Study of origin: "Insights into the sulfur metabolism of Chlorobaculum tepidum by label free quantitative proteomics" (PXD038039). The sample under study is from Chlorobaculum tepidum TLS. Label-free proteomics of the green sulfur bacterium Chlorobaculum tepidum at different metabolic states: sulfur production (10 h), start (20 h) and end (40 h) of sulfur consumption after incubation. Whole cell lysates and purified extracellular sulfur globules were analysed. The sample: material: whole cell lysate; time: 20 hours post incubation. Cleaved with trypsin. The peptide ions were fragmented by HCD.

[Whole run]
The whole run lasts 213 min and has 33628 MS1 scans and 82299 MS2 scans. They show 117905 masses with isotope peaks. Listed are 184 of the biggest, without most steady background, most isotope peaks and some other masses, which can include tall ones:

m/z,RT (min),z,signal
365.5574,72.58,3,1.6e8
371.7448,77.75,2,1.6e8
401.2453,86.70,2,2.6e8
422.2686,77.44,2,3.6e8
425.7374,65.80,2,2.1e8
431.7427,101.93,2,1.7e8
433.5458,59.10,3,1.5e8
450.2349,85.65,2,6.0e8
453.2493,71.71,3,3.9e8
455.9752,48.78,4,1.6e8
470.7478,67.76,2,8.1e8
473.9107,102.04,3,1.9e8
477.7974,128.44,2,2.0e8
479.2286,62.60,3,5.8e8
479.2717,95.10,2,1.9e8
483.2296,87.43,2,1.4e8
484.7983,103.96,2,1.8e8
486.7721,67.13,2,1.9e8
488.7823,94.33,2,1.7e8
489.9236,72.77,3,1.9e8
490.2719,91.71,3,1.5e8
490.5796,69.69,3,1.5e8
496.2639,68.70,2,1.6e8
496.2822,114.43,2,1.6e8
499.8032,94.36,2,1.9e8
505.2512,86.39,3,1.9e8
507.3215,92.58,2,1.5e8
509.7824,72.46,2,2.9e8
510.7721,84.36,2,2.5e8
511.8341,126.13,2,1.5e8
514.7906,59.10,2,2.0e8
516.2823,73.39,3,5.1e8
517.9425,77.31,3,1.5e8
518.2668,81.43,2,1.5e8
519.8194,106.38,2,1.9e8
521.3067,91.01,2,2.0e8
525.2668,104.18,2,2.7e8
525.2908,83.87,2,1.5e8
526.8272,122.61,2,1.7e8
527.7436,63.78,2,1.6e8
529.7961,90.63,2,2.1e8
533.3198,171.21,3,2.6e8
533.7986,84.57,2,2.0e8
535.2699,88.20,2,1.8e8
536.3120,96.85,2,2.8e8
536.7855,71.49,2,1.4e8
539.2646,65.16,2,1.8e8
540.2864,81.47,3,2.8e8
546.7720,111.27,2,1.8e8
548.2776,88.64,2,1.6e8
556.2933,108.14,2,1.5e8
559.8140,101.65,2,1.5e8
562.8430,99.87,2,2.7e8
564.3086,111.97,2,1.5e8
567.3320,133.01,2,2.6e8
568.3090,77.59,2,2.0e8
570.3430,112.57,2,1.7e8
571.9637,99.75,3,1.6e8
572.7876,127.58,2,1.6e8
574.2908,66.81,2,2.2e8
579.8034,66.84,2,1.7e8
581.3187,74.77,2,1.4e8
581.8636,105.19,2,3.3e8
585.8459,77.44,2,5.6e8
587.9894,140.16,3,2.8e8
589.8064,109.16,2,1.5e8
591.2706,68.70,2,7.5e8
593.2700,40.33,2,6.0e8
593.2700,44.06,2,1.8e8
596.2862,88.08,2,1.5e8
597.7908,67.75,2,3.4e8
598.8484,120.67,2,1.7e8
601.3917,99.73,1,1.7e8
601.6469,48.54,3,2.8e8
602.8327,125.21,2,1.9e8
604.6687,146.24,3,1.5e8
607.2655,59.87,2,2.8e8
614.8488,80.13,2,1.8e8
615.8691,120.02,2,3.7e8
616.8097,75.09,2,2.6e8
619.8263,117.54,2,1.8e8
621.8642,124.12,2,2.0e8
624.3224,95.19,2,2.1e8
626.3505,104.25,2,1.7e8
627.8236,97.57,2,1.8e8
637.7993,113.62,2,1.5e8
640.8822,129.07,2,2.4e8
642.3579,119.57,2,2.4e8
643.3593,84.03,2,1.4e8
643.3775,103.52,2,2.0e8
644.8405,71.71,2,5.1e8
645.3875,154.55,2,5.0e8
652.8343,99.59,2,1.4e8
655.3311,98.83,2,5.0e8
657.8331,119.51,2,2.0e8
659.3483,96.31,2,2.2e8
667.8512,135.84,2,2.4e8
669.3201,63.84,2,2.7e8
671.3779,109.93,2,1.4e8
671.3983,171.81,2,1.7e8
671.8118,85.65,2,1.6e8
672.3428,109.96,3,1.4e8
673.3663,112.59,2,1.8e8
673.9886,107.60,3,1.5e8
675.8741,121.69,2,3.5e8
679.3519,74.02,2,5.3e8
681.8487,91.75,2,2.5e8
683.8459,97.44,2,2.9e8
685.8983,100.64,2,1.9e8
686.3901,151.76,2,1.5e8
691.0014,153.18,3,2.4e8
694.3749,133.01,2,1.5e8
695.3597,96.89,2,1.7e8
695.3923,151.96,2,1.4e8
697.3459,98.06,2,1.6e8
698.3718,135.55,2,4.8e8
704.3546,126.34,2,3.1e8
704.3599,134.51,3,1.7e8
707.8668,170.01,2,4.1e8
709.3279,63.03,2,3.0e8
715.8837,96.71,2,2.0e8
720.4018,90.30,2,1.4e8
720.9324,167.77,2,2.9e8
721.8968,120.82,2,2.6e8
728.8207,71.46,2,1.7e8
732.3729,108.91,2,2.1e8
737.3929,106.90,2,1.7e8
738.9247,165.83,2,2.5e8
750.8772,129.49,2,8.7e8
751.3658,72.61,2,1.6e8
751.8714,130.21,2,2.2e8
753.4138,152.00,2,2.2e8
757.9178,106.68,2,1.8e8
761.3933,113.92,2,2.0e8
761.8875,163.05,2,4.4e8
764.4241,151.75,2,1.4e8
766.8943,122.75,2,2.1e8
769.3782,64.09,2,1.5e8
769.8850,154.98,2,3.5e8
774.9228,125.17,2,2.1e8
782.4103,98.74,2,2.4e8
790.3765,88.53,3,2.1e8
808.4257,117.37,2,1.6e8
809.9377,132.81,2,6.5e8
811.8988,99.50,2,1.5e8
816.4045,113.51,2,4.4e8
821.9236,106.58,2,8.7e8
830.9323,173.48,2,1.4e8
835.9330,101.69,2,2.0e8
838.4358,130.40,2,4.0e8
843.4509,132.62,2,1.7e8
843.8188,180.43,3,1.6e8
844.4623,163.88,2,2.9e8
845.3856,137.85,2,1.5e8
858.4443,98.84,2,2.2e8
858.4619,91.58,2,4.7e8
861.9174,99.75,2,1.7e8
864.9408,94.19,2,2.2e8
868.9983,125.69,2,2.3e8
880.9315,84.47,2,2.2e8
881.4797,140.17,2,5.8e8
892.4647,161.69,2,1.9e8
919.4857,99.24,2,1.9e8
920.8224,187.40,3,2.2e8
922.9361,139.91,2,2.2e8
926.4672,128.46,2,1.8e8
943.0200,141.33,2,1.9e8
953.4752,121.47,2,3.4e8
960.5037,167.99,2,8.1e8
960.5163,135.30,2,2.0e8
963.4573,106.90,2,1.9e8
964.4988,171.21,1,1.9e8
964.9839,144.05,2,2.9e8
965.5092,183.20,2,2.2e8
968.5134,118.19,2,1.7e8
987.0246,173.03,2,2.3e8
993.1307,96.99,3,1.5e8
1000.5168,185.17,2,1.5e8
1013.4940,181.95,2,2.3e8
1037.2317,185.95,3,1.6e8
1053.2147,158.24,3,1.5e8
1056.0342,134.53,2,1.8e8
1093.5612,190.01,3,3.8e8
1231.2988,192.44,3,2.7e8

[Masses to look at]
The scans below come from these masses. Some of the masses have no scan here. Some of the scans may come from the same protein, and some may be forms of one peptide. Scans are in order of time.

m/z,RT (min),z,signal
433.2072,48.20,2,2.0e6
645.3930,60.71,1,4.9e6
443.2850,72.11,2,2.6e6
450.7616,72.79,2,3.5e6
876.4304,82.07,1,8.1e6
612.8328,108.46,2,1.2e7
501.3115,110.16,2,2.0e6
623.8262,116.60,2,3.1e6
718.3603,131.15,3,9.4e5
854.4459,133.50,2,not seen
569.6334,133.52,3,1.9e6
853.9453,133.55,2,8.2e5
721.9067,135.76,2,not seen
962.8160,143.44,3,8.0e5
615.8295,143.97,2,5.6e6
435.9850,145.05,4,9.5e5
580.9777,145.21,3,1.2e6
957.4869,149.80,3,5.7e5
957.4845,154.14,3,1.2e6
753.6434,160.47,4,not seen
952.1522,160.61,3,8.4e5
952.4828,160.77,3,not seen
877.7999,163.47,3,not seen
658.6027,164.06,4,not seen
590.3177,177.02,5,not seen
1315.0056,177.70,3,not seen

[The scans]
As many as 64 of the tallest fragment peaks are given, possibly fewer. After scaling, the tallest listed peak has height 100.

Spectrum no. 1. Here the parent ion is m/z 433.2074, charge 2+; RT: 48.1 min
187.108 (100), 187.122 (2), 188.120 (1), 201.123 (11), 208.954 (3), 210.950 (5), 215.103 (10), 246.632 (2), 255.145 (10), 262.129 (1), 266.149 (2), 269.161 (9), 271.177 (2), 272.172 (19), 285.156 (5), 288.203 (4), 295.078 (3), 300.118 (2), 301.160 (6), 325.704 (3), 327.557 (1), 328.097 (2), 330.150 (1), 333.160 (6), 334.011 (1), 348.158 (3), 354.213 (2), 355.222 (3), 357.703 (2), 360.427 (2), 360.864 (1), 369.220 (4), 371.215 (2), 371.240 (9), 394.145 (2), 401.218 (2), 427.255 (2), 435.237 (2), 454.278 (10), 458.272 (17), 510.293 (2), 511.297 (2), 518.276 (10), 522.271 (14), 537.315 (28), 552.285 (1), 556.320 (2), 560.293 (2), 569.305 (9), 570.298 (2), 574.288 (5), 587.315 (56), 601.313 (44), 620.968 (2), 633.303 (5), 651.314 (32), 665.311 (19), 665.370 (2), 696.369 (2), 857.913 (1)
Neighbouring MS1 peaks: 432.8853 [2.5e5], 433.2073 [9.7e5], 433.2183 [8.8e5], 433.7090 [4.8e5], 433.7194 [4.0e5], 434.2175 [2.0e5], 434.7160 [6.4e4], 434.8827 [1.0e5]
ID: DVESM[+15.9949]IR (prob. 99%)
Identified fragments: {"288.203": "y2", "435.237": "y3", "522.271": "y4", "651.314": "y5", "215.103": "b2", "271.177": "y2-NH3", "458.272": "y4-CH4SO", "587.315": "y5-CH4SO", "633.303": "y5-H2O", "187.108": "a2"}
Probably co-isolated: SIM[+15.9949]M[+15.9949]VPR, 2+, precursor 433.22. Ions: b2 201.123, y2 272.172, b3 348.158, y3 371.240, y4 518.276, y5 665.311

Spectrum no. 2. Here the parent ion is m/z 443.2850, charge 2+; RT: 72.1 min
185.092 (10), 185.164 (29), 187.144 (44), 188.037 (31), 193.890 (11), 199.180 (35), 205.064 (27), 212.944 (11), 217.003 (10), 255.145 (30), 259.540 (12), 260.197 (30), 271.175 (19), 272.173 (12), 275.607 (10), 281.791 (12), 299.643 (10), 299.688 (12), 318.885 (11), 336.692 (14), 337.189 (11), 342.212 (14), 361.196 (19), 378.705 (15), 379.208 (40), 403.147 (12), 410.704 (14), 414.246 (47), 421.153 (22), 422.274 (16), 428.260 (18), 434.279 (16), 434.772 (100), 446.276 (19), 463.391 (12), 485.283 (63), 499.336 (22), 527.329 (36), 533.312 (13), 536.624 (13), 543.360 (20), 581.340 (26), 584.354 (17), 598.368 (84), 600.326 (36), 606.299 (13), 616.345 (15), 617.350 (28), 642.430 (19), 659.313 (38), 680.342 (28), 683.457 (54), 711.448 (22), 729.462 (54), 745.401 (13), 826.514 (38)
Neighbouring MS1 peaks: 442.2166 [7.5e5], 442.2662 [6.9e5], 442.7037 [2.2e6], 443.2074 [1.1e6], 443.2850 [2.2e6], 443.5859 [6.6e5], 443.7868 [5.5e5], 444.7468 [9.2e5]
ID: RSVAIALR (prob. 99%)
Identified fragments: {"543.360": "y5", "642.430": "y6", "729.462": "y7", "414.246": "b4", "527.329": "b5", "598.368": "b6", "299.688": "b6^2+", "711.448": "b7", "271.175": "y2-NH3", "342.212": "y3-NH3", "581.340": "b6-NH3", "499.336": "a5", "683.457": "a7", "434.279": "precursor-H2O^2+", "434.772": "precursor-NH3^2+"}
Probably co-isolated: QLHPTPAVGGVPR, 3+, precursor 443.59. Ions: y2 272.173, b3 379.208, y4 428.260, y5 485.283, y6 584.354, b7 745.401

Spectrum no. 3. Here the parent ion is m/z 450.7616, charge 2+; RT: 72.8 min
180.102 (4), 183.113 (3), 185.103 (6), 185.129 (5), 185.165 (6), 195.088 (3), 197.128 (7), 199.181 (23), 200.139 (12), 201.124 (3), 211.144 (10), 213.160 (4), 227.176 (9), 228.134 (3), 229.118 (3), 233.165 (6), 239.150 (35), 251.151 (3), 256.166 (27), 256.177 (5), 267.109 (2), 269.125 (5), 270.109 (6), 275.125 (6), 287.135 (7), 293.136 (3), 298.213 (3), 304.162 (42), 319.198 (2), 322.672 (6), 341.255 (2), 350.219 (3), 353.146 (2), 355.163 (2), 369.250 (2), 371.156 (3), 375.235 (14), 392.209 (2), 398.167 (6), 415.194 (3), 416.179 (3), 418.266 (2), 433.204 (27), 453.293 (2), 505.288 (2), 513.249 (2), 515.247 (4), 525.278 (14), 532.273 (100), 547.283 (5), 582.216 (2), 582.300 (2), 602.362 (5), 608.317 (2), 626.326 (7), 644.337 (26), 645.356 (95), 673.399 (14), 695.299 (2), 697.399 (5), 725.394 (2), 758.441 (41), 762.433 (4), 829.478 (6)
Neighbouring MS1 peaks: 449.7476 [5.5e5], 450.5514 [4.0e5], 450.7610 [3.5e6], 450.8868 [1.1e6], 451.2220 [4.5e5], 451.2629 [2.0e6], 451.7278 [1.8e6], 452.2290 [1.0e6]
ID: AALLVEER (prob. 99%)
Identified fragments: {"304.162": "y2", "433.204": "y3", "532.273": "y4", "645.356": "y5", "758.441": "y6", "829.478": "y7", "256.166": "b3", "369.250": "b4", "287.135": "y2-NH3", "415.194": "y3-H2O", "416.179": "y3-NH3", "515.247": "y4-NH3", "341.255": "a4", "185.129": "internal AL", "185.165": "internal LV-CO", "199.181": "internal LL-CO", "201.124": "internal VE-CO", "213.160": "internal LV", "227.176": "internal LL", "229.118": "internal VE", "298.213": "internal ALL"}

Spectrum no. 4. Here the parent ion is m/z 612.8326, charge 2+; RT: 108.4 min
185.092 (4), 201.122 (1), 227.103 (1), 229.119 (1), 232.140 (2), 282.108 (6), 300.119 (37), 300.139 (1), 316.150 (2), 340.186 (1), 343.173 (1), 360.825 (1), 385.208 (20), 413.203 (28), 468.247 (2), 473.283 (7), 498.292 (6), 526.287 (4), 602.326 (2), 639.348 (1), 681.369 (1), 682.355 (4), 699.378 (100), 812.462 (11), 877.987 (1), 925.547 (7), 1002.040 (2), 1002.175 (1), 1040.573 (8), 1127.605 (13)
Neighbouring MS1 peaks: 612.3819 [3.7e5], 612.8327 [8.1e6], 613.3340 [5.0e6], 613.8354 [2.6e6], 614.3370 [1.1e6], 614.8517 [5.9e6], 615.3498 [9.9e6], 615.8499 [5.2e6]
ID: PSDLIPELQGR (prob. 99%)
Identified fragments: {"232.140": "y2", "473.283": "y4", "602.326": "y5", "699.378": "y6", "812.462": "y7", "925.547": "y8", "1040.573": "y9", "1127.605": "y10", "185.092": "b2", "300.119": "b3", "413.203": "b4", "526.287": "b5", "343.173": "y3-NH3", "681.369": "y6-H2O", "682.355": "y6-NH3", "282.108": "b3-H2O", "385.208": "a4", "498.292": "a5", "201.122": "internal DL-CO", "227.103": "internal PE", "229.119": "internal DL", "316.150": "internal SDL", "340.186": "internal IPE", "468.247": "internal PELQ"}

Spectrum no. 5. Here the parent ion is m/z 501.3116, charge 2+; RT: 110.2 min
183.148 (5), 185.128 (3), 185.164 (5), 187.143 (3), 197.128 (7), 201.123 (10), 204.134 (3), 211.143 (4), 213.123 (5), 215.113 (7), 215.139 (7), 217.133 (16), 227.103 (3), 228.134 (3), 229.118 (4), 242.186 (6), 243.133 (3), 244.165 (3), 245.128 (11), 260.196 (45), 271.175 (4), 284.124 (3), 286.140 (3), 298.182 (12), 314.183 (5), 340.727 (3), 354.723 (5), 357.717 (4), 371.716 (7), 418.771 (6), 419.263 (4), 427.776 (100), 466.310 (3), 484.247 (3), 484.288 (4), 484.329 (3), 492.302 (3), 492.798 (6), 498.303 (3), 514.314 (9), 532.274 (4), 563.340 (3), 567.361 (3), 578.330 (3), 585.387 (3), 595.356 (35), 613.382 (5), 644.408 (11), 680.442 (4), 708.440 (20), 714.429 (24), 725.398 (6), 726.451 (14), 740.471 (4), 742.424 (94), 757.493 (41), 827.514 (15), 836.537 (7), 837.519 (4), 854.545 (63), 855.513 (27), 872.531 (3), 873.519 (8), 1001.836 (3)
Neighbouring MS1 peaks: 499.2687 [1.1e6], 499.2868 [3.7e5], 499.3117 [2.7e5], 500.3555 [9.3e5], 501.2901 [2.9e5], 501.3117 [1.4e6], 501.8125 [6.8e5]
ID: FPIRVELK (prob. 99%)
Identified fragments: {"260.196": "y2", "644.408": "y5", "757.493": "y6", "854.545": "y7", "427.776": "y7^2+", "245.128": "b2", "514.314": "b4", "613.382": "b5", "742.424": "b6", "371.716": "b6^2+", "855.513": "b7", "242.186": "y2-H2O", "740.471": "y6-NH3", "836.537": "y7-H2O", "837.519": "y7-NH3", "418.771": "y7-H2O^2+", "419.263": "y7-NH3^2+", "725.398": "b6-NH3", "217.133": "a2", "585.387": "a5", "714.429": "a6", "827.514": "a7", "492.302": "precursor-H2O^2+", "492.798": "precursor-NH3^2+", "183.148": "internal PI-CO", "201.123": "internal VE-CO", "211.143": "internal PI", "215.139": "internal EL-CO", "229.118": "internal VE", "243.133": "internal EL", "466.310": "internal PIRV", "498.303": "internal IRVE", "595.356": "internal PIRVE", "708.440": "internal PIRVEL"}

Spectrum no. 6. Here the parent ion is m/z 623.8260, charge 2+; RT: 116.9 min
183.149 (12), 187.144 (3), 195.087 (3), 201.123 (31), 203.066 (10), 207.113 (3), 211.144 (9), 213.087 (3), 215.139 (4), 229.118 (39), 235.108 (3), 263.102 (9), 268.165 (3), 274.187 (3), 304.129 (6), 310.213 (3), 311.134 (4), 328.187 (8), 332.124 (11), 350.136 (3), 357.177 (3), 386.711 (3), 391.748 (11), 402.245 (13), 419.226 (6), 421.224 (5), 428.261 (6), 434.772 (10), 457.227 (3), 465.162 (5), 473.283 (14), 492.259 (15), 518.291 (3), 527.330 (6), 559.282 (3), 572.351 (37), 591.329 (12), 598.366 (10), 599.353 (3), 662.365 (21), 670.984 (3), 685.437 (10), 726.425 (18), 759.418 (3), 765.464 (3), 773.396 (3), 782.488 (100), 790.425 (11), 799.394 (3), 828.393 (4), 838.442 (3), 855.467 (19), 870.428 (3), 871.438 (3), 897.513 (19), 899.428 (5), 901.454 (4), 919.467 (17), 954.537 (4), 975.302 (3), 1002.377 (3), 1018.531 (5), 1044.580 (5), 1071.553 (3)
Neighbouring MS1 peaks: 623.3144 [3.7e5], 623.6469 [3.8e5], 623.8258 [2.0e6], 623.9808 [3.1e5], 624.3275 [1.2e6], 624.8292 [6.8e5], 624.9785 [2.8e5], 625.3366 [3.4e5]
ID: DLVEQAVAM[+15.9949]VR (prob. 99%)
Identified fragments: {"274.187": "y2", "421.224": "y3", "492.259": "y4", "591.329": "y5", "662.365": "y6", "790.425": "y7", "919.467": "y8", "1018.531": "y9", "229.118": "b2", "328.187": "b3", "457.227": "b4", "428.261": "y4-CH4SO", "527.330": "y5-CH4SO", "598.366": "y6-CH4SO", "726.425": "y7-CH4SO", "773.396": "y7-NH3", "855.467": "y8-CH4SO", "901.454": "y8-H2O", "954.537": "y9-CH4SO", "201.123": "a2", "357.177": "internal VEQ"}
Probably co-isolated: DSFDPIVAGGIR, 2+, precursor 623.82. Ions: b2 203.066, b3 350.136, y4 402.245, b4 465.162, y5 473.283, y6 572.351, y7 685.437, y8 782.488, y9 897.513, y10 1044.580

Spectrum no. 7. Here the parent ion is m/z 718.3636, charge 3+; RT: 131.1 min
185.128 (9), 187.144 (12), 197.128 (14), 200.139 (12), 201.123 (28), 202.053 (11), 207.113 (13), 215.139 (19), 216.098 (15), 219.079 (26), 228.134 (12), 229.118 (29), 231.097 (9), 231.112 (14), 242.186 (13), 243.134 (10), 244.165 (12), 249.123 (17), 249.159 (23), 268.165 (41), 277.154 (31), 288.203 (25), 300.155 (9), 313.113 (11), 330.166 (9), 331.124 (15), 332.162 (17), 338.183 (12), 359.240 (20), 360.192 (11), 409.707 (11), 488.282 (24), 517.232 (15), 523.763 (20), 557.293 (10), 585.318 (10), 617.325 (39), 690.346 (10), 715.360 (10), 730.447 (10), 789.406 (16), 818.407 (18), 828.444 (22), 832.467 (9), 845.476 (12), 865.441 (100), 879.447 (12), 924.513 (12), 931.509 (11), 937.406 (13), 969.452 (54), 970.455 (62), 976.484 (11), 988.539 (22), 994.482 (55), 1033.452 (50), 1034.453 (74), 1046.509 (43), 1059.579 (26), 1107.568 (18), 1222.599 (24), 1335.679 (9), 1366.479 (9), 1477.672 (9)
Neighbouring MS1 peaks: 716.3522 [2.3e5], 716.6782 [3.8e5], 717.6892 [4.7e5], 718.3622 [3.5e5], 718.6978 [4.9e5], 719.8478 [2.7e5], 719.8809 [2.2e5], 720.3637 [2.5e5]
ID: AM[+15.9949]LKTEQIDLEFTEEAIR (prob. 99%)
Identified fragments: {"288.203": "y2", "359.240": "y3", "488.282": "y4", "617.325": "y5", "865.441": "y7", "994.482": "y8", "1107.568": "y9", "1222.599": "y10", "1335.679": "y11", "219.079": "b2", "332.162": "b3", "690.346": "b6", "818.407": "b7", "409.707": "b7^2+", "1046.509": "b9", "523.763": "b9^2+", "268.165": "b3-CH4SO"}

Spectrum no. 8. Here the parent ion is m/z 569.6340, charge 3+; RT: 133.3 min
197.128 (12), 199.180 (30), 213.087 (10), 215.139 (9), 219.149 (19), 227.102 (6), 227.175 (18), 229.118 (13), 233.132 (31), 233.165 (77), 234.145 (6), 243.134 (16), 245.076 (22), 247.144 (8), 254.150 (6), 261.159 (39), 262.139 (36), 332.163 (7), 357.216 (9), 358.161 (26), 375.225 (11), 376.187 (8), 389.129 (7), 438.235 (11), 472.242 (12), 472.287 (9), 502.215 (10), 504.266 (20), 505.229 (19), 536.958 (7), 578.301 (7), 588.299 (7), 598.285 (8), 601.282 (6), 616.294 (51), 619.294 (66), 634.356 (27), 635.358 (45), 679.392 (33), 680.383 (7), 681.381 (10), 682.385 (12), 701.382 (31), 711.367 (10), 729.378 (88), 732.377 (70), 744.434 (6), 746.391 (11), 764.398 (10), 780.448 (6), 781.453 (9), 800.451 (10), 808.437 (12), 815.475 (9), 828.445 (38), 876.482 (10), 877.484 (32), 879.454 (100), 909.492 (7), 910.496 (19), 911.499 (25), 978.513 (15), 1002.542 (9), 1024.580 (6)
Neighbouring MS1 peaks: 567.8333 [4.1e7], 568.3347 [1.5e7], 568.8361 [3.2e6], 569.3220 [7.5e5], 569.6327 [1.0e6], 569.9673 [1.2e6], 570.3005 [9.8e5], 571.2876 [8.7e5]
ID: KVEDSGIVFIDEIDK (prob. 99%)
Identified fragments: {"262.139": "y2", "375.225": "y3", "504.266": "y4", "619.294": "y5", "732.377": "y6", "978.513": "y8", "357.216": "b3", "472.242": "b4", "616.294": "b6", "729.378": "b7", "828.445": "b8", "601.282": "y5-H2O", "598.285": "b6-H2O", "711.367": "b7-H2O", "588.299": "a6", "701.382": "a7", "800.451": "a8", "215.139": "internal EI-CO", "219.149": "internal VF-CO", "229.118": "internal VE", "233.165": "internal FI-CO", "243.134": "internal EI", "245.076": "internal ED", "247.144": "internal VF", "261.159": "internal FI", "358.161": "internal IDE", "376.187": "internal FID", "389.129": "internal EDSG", "505.229": "internal FIDE"}

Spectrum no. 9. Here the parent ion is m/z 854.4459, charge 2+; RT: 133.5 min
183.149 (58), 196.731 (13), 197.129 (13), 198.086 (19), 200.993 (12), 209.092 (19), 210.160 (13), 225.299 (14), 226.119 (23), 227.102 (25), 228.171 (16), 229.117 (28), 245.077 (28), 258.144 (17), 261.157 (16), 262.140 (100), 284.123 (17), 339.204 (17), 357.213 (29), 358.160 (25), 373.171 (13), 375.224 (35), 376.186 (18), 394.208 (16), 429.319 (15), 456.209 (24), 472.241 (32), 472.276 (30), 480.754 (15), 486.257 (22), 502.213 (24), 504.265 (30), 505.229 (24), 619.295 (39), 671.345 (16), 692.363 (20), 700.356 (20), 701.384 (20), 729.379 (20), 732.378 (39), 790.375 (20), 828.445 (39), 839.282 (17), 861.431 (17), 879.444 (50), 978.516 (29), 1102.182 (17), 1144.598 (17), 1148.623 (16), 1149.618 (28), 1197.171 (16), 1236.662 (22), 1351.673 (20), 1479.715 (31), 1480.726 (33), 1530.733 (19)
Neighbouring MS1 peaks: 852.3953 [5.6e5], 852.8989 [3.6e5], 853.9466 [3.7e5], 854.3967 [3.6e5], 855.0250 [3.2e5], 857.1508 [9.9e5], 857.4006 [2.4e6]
ID: KVEDSGIVFIDEIDK isolated at M+1 (prob. 99%)
Identified fragments: {"262.140": "y2", "375.224": "y3", "504.265": "y4", "619.295": "y5", "732.378": "y6", "879.444": "y7", "978.516": "y8", "1148.623": "y10", "1479.715": "y13", "228.171": "b2", "357.213": "b3", "472.241": "b4", "729.379": "b7", "828.445": "b8", "486.257": "y4-H2O", "861.431": "y7-H2O", "480.754": "y8-H2O^2+", "210.160": "b2-H2O", "339.204": "b3-H2O", "701.384": "a7", "229.117": "internal VE", "245.077": "internal ED", "258.144": "internal SGI", "261.157": "internal FI", "358.160": "internal IDE", "373.171": "internal DSGI", "376.186": "internal FID", "505.229": "internal FIDE", "1149.618": "y10 isotope", "1480.726": "y13 isotope"}

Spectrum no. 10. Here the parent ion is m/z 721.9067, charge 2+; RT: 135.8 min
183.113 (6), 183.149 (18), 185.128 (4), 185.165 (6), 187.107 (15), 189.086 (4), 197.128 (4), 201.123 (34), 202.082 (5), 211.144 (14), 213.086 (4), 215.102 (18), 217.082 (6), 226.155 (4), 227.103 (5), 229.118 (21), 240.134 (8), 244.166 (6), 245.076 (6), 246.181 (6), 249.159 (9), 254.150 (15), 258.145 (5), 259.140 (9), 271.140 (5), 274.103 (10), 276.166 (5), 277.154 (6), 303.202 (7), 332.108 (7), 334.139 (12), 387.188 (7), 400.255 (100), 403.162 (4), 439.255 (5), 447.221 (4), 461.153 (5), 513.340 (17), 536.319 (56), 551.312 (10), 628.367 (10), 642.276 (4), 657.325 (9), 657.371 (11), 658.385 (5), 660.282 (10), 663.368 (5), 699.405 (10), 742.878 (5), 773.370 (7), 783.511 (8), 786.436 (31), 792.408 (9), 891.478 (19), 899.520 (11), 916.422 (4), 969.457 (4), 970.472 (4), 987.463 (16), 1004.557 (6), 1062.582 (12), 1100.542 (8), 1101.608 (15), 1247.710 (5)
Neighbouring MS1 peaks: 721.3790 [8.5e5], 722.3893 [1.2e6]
ID: DLLPIVEGTAVSTK (prob. 90%)
Identified fragments: {"663.368": "y7", "792.408": "y8", "891.478": "y9", "1004.557": "y10", "1101.608": "y11", "551.312": "y11^2+", "229.118": "b2", "439.255": "b4", "201.123": "a2"}
Probably co-isolated: VDISEDEKAIYLSADIPGVK, 3+, precursor 721.38. Ions: b2 215.102, y2 246.181, y3 303.202, y4 400.255, y5 513.340, y6 628.367, y7 699.405, y8 786.436, y9 899.520, b8 916.422, b9 987.463, y10 1062.582, b10 1100.542

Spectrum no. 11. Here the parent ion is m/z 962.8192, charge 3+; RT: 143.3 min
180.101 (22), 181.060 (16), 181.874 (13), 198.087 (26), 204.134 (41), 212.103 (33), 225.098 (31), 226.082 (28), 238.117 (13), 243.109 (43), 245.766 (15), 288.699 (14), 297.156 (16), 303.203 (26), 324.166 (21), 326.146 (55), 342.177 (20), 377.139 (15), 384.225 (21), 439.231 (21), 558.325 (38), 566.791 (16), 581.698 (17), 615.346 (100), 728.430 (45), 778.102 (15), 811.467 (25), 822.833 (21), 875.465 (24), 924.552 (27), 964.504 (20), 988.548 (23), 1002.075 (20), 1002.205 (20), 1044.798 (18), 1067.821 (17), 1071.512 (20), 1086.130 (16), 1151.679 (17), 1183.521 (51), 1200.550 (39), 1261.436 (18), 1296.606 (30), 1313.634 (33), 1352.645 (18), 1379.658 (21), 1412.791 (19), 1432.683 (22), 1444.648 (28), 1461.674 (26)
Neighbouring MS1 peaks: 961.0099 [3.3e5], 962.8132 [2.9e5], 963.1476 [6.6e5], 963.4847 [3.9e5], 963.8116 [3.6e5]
ID: QNVSEELRDEIM[+15.9949]PNNIIM[+15.9949]IGPTGVGK (prob. 90%)
Identified fragments: {"204.134": "y2", "303.203": "y3", "558.325": "y6", "615.346": "y7", "728.430": "y8", "875.465": "y9", "988.548": "y10", "243.109": "b2", "342.177": "b3", "1071.512": "b9", "1200.550": "b10", "1313.634": "b11", "811.467": "y9-CH4SO", "924.552": "y10-CH4SO", "1151.679": "y12-CH4SO", "225.098": "b2-H2O", "226.082": "b2-NH3", "324.166": "b3-H2O", "1183.521": "b10-NH3", "1296.606": "b11-NH3", "212.103": "internal PN", "326.146": "internal PNN", "439.231": "internal PNNI"}

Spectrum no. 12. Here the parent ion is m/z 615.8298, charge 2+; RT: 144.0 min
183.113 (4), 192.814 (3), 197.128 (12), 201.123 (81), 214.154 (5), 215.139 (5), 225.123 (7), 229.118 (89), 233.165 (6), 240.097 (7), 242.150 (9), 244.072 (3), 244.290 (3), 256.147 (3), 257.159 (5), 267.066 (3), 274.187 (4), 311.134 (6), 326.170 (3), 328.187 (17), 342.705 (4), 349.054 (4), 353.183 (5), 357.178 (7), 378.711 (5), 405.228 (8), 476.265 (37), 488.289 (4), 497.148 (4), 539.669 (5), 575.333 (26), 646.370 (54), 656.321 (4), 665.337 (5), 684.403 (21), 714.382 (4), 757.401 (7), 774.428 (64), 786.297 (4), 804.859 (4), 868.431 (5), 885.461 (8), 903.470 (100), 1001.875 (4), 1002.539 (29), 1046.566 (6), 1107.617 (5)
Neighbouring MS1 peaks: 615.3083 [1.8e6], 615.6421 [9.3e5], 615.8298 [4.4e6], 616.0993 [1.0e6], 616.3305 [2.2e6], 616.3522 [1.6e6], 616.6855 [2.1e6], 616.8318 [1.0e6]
Relative to scan 6, the neutral mass is about 15.99 Da lighter. The peaks in common include scan 6's b2, b3 and y2. Shifted by that mass: that scan's y3 to 405.228, y4 to 476.265, y5 to 575.333, y6 to 646.370, y7 to 774.428.
ID: DLVEQAVAMVR (prob. 99%)
Identified fragments: {"274.187": "y2", "405.228": "y3", "476.265": "y4", "575.333": "y5", "646.370": "y6", "774.428": "y7", "903.470": "y8", "1002.539": "y9", "229.118": "b2", "328.187": "b3", "656.321": "b6", "257.159": "y2-NH3", "757.401": "y7-NH3", "885.461": "y8-H2O", "201.123": "a2", "242.150": "internal AVA", "357.178": "internal VEQ"}

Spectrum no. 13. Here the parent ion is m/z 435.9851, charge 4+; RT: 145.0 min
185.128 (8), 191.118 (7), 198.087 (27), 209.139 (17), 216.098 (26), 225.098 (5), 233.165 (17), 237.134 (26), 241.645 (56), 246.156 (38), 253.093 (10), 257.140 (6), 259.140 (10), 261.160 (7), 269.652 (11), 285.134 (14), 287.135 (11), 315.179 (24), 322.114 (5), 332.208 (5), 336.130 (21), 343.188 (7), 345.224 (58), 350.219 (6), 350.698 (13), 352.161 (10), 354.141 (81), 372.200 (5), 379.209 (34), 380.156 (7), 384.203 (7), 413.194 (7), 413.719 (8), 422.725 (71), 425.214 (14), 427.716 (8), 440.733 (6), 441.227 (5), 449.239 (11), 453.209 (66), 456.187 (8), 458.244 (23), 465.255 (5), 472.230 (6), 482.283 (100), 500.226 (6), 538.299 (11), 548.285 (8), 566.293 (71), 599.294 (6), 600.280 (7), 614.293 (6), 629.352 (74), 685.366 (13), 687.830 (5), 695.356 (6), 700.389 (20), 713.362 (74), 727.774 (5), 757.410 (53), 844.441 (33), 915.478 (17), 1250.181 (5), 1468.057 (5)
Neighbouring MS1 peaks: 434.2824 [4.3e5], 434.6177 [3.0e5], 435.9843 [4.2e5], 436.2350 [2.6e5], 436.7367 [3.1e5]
ID: TDHVLFIASGAFHVAR (prob. 99%)
Identified fragments: {"246.156": "y2", "345.224": "y3", "482.283": "y4", "241.645": "y4^2+", "629.352": "y5", "315.179": "y5^2+", "700.389": "y6", "350.698": "y6^2+", "757.410": "y7", "379.209": "y7^2+", "844.441": "y8", "422.725": "y8^2+", "915.478": "y9", "458.244": "y9^2+", "354.141": "b3", "453.209": "b4", "566.293": "b5", "713.362": "b6", "465.255": "y4-NH3", "336.130": "b3-H2O", "548.285": "b5-H2O", "695.356": "b6-H2O", "425.214": "a4", "538.299": "a5", "685.366": "a6", "185.128": "internal IA", "198.087": "internal ASG-H2O", "209.139": "internal HV-CO", "216.098": "internal ASG", "225.098": "internal DH-CO", "233.165": "internal LF-CO", "237.134": "internal HV", "253.093": "internal DH", "257.140": "internal FH-CO", "261.160": "internal LF", "285.134": "internal FH", "287.135": "internal ASGA", "350.219": "internal HVL", "352.161": "internal DHV", "384.203": "internal FHV", "413.194": "internal GAFH"}

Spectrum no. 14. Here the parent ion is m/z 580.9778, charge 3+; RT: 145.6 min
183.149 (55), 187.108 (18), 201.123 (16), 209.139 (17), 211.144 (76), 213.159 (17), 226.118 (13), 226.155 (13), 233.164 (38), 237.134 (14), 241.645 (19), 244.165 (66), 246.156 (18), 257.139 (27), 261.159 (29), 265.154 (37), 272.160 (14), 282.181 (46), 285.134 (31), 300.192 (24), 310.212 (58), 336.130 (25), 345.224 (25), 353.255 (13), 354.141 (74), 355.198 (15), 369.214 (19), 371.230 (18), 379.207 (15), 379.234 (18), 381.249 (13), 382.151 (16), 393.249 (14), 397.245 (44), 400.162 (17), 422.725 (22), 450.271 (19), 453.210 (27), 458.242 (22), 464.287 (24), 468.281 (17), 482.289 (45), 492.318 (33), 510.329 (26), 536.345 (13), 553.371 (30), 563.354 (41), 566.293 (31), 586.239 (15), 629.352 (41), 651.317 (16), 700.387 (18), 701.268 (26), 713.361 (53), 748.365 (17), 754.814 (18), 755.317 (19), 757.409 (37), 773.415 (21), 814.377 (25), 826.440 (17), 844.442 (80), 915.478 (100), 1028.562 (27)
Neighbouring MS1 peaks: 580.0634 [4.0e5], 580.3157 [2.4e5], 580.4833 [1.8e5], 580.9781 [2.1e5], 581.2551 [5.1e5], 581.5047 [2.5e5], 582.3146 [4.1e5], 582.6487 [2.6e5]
Same neutral mass as scan 13, at another charge. Shared peaks include scan 13's y5, y6, y7, y7^2+, y8, y8^2+, y9 and y9^2+.
ID: TDHVLFIASGAFHVAR (prob. 99%)
Identified fragments: {"246.156": "y2", "345.224": "y3", "241.645": "y4^2+", "629.352": "y5", "700.387": "y6", "757.409": "y7", "379.207": "y7^2+", "844.442": "y8", "422.725": "y8^2+", "915.478": "y9", "458.242": "y9^2+", "1028.562": "y10", "354.141": "b3", "453.210": "b4", "566.293": "b5", "713.361": "b6", "826.440": "b7", "336.130": "b3-H2O", "272.160": "internal IAS"}

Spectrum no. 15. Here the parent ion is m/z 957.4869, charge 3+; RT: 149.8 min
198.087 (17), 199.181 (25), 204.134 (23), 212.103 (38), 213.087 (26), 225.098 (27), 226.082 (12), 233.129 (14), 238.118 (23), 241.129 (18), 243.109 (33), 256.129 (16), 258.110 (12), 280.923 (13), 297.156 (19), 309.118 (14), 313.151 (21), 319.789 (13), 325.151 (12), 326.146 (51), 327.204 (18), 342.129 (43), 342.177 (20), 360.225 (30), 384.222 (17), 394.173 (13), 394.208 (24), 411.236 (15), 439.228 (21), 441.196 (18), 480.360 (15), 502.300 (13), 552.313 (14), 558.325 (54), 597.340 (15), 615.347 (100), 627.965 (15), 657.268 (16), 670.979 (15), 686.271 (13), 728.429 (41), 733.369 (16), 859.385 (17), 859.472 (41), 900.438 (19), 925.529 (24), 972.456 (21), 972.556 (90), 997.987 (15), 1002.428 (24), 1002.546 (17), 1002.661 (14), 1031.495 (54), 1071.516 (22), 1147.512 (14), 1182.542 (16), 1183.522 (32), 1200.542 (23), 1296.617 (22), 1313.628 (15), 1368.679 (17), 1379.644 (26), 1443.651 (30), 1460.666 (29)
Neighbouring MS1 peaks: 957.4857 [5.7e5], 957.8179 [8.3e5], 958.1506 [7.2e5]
Relative to scan 11, the neutral mass is about 16.00 Da lighter. Shared peaks include that scan's b3, b9, b10, b11, y2, y6, y7 and y8. Moved by the same mass: scan 11's y9 to 859.472, y10 to 972.556.
ID: QNVSEELRDEIM[+15.9949]PNNIIMIGPTGVGK (prob. 99%)
Identified fragments: {"204.134": "y2", "360.225": "y4", "558.325": "y6", "615.347": "y7", "728.429": "y8", "859.472": "y9", "972.556": "y10", "243.109": "b2", "342.177": "b3", "1071.516": "b9", "1200.542": "b10", "1313.628": "b11", "1460.666": "b12", "597.340": "y7-H2O", "225.098": "b2-H2O", "226.082": "b2-NH3", "325.151": "b3-NH3", "1182.542": "b10-H2O", "1183.522": "b10-NH3", "1296.617": "b11-NH3", "1443.651": "b12-NH3", "997.987": "b17-NH3^2+", "212.103": "internal PN", "238.118": "internal GPT-H2O", "256.129": "internal GPT", "313.151": "internal GPTG", "326.146": "internal PNN", "439.228": "internal PNNI", "552.313": "internal PNNII"}

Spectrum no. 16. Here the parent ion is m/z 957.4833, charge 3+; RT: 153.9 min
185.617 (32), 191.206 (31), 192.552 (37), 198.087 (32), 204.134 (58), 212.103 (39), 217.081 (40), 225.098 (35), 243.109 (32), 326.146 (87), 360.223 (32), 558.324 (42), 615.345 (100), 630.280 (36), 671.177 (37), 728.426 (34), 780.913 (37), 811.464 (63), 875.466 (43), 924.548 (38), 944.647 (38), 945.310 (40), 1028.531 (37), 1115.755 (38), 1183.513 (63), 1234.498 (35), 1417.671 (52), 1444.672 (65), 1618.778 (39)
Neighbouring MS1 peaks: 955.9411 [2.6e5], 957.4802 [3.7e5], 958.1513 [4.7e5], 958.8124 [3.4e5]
Same precursor as scan 15, but 4 min later. A modification may sit on another residue here, which would move the fragments between the two sites. Recurring here: that scan's b2, y2, y4, y6, y7 and y8.
ID: QNVSEELRDEIMPNNIIM[+15.9949]IGPTGVGK (prob. 90%)
Identified fragments: {"204.134": "y2", "360.223": "y4", "558.324": "y6", "615.345": "y7", "728.426": "y8", "875.466": "y9", "243.109": "b2", "1444.672": "b12", "811.464": "y9-CH4SO", "924.548": "y10-CH4SO", "225.098": "b2-H2O", "1183.513": "b10-NH3", "326.146": "internal PNN"}

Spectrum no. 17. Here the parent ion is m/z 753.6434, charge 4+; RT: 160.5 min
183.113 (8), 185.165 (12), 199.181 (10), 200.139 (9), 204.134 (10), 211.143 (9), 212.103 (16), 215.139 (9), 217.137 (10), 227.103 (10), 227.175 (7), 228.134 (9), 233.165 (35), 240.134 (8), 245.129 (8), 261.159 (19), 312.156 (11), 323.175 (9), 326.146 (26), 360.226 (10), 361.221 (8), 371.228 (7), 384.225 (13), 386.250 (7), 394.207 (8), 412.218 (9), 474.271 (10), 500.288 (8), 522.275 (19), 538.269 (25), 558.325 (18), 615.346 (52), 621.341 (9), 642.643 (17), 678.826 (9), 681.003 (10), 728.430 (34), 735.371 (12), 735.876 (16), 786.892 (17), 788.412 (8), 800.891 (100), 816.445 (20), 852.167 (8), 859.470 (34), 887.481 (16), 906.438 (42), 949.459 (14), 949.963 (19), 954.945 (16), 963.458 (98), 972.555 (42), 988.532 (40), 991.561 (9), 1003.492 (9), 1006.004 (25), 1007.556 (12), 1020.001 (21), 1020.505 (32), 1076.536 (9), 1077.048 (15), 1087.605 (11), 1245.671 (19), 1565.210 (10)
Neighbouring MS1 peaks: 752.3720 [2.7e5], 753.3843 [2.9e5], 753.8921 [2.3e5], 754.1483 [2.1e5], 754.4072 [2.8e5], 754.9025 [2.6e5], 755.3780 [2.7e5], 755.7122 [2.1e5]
ID: RQNVSEELRDEIMPNNIIMIGPTGVGK isolated at M+1 (prob. 90%)
Identified fragments: {"204.134": "y2", "360.226": "y4", "558.325": "y6", "615.346": "y7", "728.430": "y8", "859.470": "y9", "972.555": "y10", "678.826": "b11^2+", "735.371": "b12^2+", "800.891": "b13^2+", "906.438": "b15^2+", "963.458": "b16^2+", "642.643": "b16^3+", "1020.001": "b17^2+", "1076.536": "b18^2+", "954.945": "b16-NH3^2+", "199.181": "internal II-CO", "200.139": "internal NI-CO", "212.103": "internal PN", "227.175": "internal II", "228.134": "internal NI", "326.146": "internal PNN", "412.218": "internal PTGVG", "735.876": "b12^2+ isotope", "1020.505": "b17^2+ isotope"}

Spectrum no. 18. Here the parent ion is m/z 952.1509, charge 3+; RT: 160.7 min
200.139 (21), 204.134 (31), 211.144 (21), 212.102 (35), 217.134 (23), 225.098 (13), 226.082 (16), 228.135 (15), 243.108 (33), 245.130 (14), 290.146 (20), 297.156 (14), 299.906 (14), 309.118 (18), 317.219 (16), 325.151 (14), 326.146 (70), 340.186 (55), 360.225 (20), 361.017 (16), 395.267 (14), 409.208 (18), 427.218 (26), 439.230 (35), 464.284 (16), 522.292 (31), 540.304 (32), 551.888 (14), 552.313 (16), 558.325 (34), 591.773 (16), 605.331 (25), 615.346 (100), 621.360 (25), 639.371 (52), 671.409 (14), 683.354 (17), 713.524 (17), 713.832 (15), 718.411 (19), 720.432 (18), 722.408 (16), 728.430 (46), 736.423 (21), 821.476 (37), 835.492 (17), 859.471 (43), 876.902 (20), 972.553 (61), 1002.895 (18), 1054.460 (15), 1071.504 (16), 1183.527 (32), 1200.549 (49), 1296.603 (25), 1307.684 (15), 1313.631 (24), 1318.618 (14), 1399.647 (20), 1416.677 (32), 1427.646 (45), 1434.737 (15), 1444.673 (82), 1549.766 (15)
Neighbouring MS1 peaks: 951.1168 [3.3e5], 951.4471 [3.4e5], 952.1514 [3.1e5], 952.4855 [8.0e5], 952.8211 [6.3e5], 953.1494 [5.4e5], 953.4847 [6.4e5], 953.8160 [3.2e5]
Relative to scan 16, this peptide measures about 16.00 Da lighter. Recurring here: scan 16's b2, b12, y2, y4, y6, y7 and y8. Shifted by that mass: scan 16's y9 to 859.471.
ID: QNVSEELRDEIMPNNIIMIGPTGVGK (prob. 90%)
Identified fragments: {"204.134": "y2", "360.225": "y4", "558.325": "y6", "615.346": "y7", "728.430": "y8", "859.471": "y9", "972.553": "y10", "243.108": "b2", "1071.504": "b9", "1200.549": "b10", "1313.631": "b11", "1444.673": "b12", "225.098": "b2-H2O", "226.082": "b2-NH3", "325.151": "b3-NH3", "1183.527": "b10-NH3", "591.773": "b10-H2O^2+", "1296.603": "b11-NH3", "1427.646": "b12-NH3", "713.832": "b12-H2O^2+", "876.902": "b15-NH3^2+", "1416.677": "a12", "200.139": "internal NI-CO", "212.102": "internal PN", "228.135": "internal NI", "245.130": "internal IM", "326.146": "internal PNN", "439.230": "internal PNNI", "552.313": "internal PNNII", "683.354": "internal PNNIIM"}

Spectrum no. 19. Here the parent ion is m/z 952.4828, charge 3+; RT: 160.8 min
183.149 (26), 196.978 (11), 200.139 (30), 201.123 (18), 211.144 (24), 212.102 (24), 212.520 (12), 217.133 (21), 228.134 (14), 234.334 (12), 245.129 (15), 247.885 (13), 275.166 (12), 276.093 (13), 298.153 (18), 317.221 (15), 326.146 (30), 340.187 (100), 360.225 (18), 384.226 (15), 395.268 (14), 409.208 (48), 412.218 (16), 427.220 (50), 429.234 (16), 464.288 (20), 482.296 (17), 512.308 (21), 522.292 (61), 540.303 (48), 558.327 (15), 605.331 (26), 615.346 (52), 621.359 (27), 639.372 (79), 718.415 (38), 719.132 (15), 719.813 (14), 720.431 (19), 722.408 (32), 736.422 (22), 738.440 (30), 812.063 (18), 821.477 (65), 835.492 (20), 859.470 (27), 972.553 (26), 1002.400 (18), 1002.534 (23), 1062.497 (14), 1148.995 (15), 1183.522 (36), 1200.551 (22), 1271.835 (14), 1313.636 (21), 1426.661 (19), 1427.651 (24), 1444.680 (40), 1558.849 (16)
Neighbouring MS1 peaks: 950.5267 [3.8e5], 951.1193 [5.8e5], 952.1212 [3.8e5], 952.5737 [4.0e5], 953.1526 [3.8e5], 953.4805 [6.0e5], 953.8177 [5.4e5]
ID: QNVSEELRDEIMPNN[+0.9840]IIMIGPTGVGK (prob. 40%); else QNVSEELRDEIMPN[+0.9840]NIIMIGPTGVGK (prob. 25%); else QNVSEELRDEIMPNNIIMIGPTGVGK isolated at M+1 (prob. 25%)
Identified fragments (best match): {"360.225": "y4", "558.327": "y6", "615.346": "y7", "859.470": "y9", "972.553": "y10", "1200.551": "b10", "1313.636": "b11", "1444.680": "b12", "1183.522": "b10-NH3", "1426.661": "b12-H2O", "1427.651": "b12-NH3"}

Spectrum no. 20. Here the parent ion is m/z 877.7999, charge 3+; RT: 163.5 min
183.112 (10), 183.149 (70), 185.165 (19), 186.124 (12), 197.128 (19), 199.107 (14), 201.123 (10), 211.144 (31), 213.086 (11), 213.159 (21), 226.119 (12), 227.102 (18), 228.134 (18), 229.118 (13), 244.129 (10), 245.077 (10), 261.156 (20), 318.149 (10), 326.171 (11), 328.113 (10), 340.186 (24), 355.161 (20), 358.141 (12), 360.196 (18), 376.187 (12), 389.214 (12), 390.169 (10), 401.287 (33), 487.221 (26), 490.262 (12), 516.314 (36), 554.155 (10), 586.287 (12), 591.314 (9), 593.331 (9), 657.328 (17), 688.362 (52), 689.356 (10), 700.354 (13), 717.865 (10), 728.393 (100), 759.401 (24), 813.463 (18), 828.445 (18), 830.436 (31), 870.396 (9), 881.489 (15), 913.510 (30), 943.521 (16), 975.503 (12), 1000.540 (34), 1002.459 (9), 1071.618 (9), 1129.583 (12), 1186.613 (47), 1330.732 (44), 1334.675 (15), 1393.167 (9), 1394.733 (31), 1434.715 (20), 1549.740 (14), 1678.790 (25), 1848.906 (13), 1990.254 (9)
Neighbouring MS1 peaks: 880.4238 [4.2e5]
ID: KVEDSGIVFIDEIDKIAAPTTGAGGK (prob. 90%)
Identified fragments: {"261.156": "y3", "389.214": "y5", "490.262": "y6", "591.314": "y7", "688.362": "y8", "759.401": "y9", "830.436": "y10", "943.521": "y11", "1071.618": "y12", "828.445": "b8", "186.124": "y2-H2O", "244.129": "y3-NH3", "1129.583": "y23-NH3^2+", "211.144": "b2-NH3", "340.186": "b3-NH3", "376.187": "internal FID"}

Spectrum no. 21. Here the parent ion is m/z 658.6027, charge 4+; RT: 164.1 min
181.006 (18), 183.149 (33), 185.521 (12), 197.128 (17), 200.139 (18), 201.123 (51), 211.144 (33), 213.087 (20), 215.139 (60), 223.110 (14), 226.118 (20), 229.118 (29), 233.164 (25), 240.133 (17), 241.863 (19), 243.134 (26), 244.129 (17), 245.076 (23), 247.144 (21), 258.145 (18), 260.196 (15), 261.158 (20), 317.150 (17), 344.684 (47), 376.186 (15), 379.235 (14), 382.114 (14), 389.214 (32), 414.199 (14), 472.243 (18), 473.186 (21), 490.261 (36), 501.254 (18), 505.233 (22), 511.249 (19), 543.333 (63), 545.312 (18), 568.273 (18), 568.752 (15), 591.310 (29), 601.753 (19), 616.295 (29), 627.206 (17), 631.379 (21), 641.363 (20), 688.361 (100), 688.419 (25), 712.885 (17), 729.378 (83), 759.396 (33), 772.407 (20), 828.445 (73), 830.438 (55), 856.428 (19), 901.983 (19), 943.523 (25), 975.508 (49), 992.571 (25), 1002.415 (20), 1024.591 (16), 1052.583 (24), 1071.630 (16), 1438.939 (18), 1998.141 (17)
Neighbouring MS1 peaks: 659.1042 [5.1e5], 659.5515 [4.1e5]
Same neutral mass as scan 20, in a different charge state. Recurring here: that scan's y5, y6, y7, y8, y9, y10, y11 and y12.
ID: KVEDSGIVFIDEIDKIAAPTTGAGGK (prob. 99%)
Identified fragments: {"261.158": "y3", "389.214": "y5", "490.261": "y6", "591.310": "y7", "688.361": "y8", "344.684": "y8^2+", "759.396": "y9", "830.438": "y10", "943.523": "y11", "1071.630": "y12", "772.407": "y16^2+", "472.243": "b4", "616.295": "b6", "729.378": "b7", "828.445": "b8", "975.508": "b9", "244.129": "y3-NH3", "641.363": "y14-H2O^2+", "211.144": "b2-NH3", "201.123": "internal VE-CO", "215.139": "internal EI-CO", "229.118": "internal VE", "240.133": "internal AAP", "243.134": "internal EI", "245.076": "internal ED", "247.144": "internal VF", "258.145": "internal SGI", "376.186": "internal FID", "473.186": "internal DEID", "505.233": "internal FIDE"}

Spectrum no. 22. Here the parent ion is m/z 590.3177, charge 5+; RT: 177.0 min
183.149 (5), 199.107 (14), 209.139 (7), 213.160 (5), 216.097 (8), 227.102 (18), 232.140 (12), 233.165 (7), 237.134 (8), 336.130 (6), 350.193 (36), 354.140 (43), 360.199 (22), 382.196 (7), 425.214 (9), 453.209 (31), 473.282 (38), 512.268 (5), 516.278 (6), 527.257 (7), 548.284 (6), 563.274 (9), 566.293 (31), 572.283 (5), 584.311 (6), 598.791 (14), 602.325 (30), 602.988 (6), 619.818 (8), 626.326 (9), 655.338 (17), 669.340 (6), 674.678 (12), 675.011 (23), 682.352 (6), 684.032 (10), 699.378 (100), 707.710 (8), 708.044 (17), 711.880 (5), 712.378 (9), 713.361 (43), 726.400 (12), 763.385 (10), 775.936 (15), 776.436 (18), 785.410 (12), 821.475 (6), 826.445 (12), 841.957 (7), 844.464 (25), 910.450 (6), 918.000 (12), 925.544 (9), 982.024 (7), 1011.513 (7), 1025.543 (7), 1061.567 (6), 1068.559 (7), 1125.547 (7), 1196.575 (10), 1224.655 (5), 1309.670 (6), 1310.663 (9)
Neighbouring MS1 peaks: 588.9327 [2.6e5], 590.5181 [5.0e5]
ID: TDHVLFIASGAFHVARPSDLIPELQGR isolated at M+1 (prob. 99%)
Identified fragments: {"232.140": "y2", "360.199": "y3", "473.282": "y4", "602.325": "y5", "699.378": "y6", "350.193": "y6^2+", "925.544": "y8", "1224.655": "y11", "726.400": "y13^2+", "775.936": "y14^2+", "844.464": "y15^2+", "918.000": "y16^2+", "982.024": "y18^2+", "1025.543": "y19^2+", "684.032": "y19^3+", "707.710": "y20^3+", "354.140": "b3", "453.209": "b4", "566.293": "b5", "713.361": "b6", "826.445": "b7", "1011.513": "b19^2+", "674.678": "b19^3+", "712.378": "b20^3+", "584.311": "y5-H2O", "682.352": "y6-NH3", "336.130": "b3-H2O", "548.284": "b5-H2O", "512.268": "b10-H2O^2+", "425.214": "a4", "199.107": "internal PE-CO", "209.139": "internal HV-CO", "213.160": "internal VL", "216.097": "internal ASG", "227.102": "internal PE", "237.134": "internal HV", "675.011": "b19^3+ isotope", "708.044": "y20^3+ isotope", "776.436": "y14^2+ isotope"}

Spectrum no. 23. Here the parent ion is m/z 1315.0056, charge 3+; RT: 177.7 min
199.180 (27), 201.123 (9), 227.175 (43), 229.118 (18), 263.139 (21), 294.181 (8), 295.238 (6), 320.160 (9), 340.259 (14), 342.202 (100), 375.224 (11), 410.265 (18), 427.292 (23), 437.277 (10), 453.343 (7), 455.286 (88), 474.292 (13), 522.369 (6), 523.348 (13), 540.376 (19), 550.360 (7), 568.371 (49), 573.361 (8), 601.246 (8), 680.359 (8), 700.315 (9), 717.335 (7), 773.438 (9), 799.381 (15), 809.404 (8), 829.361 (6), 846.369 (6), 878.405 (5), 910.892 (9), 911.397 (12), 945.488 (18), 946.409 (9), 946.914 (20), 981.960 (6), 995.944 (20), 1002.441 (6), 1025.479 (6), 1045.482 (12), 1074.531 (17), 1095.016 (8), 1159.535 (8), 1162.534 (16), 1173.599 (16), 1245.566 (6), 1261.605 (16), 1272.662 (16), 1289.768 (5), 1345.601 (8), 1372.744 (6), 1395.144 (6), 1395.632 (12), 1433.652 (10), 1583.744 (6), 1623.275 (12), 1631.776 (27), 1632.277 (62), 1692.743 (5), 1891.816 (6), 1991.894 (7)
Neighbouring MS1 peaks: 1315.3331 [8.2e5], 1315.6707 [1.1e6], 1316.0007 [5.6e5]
ID: LLDILLPPVSGLEESEHVGDEEEAVVVEGDAEVVVEK (prob. 90%)
Identified fragments: {"375.224": "y3", "474.292": "y4", "573.361": "y5", "773.438": "y7", "945.488": "y9", "1074.531": "y10", "1173.599": "y11", "1272.662": "y12", "1631.776": "y31^2+", "227.175": "b2", "342.202": "b3", "455.286": "b4", "568.371": "b5", "1623.275": "y31-NH3^2+", "437.277": "b4-H2O", "550.360": "b5-H2O", "199.180": "a2", "427.292": "a4", "540.376": "a5", "201.123": "internal LD-CO", "229.118": "internal LD", "294.181": "internal PPV", "340.259": "internal ILL", "1632.277": "y31^2+ isotope"}

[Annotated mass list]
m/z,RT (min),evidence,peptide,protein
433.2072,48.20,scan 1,DVESM[+15.9949]IR,hslU
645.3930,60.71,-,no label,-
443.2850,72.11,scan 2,RSVAIALR,hslU
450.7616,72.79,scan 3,AALLVEER,hslU
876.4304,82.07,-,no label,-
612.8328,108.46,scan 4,PSDLIPELQGR,hslU
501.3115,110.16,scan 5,FPIRVELK,hslU
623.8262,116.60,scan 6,DLVEQAVAM[+15.9949]VR,hslU
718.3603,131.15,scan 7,AM[+15.9949]LKTEQIDLEFTEEAIR,hslU
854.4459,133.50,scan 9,KVEDSGIVFIDEIDK isolated at M+1,hslU
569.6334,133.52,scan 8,KVEDSGIVFIDEIDK,hslU
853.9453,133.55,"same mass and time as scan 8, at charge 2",KVEDSGIVFIDEIDK,hslU
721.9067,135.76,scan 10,DLLPIVEGTAVSTK,hslU
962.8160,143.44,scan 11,QNVSEELRDEIM[+15.9949]PNNIIM[+15.9949]IGPTGVGK,hslU
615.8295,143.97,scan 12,DLVEQAVAMVR,hslU
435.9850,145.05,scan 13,TDHVLFIASGAFHVAR,hslU
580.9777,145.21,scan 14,TDHVLFIASGAFHVAR,hslU
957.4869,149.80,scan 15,QNVSEELRDEIM[+15.9949]PNNIIMIGPTGVGK,hslU
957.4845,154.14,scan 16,QNVSEELRDEIMPNNIIM[+15.9949]IGPTGVGK,hslU
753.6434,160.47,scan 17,RQNVSEELRDEIMPNNIIMIGPTGVGK isolated at M+1,hslU
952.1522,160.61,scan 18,QNVSEELRDEIMPNNIIMIGPTGVGK,hslU
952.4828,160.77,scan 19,QNVSEELRDEIMPNN[+0.9840]IIMIGPTGVGK (uncertain),hslU
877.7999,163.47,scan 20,KVEDSGIVFIDEIDKIAAPTTGAGGK,hslU
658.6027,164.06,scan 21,KVEDSGIVFIDEIDKIAAPTTGAGGK,hslU
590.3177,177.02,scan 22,TDHVLFIASGAFHVARPSDLIPELQGR isolated at M+1,hslU
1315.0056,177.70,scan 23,LLDILLPPVSGLEESEHVGDEEEAVVVEGDAEVVVEK,hslU

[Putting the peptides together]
- Scans 1, 2, 3, 4, 5, 6, 7, 8, 9, 10, 11, 12, 13, 14, 15, 16, 17, 18, 19, 20, 21, 22 and 23: 15 peptides of ATP-dependent protease ATPase subunit HslU (hslU, Q8KD63). These scans cover residues 41-48, 53-79, 111-128, 139-183, 286-311, 323-336, 342-376 and 400-417 of its 491 residues.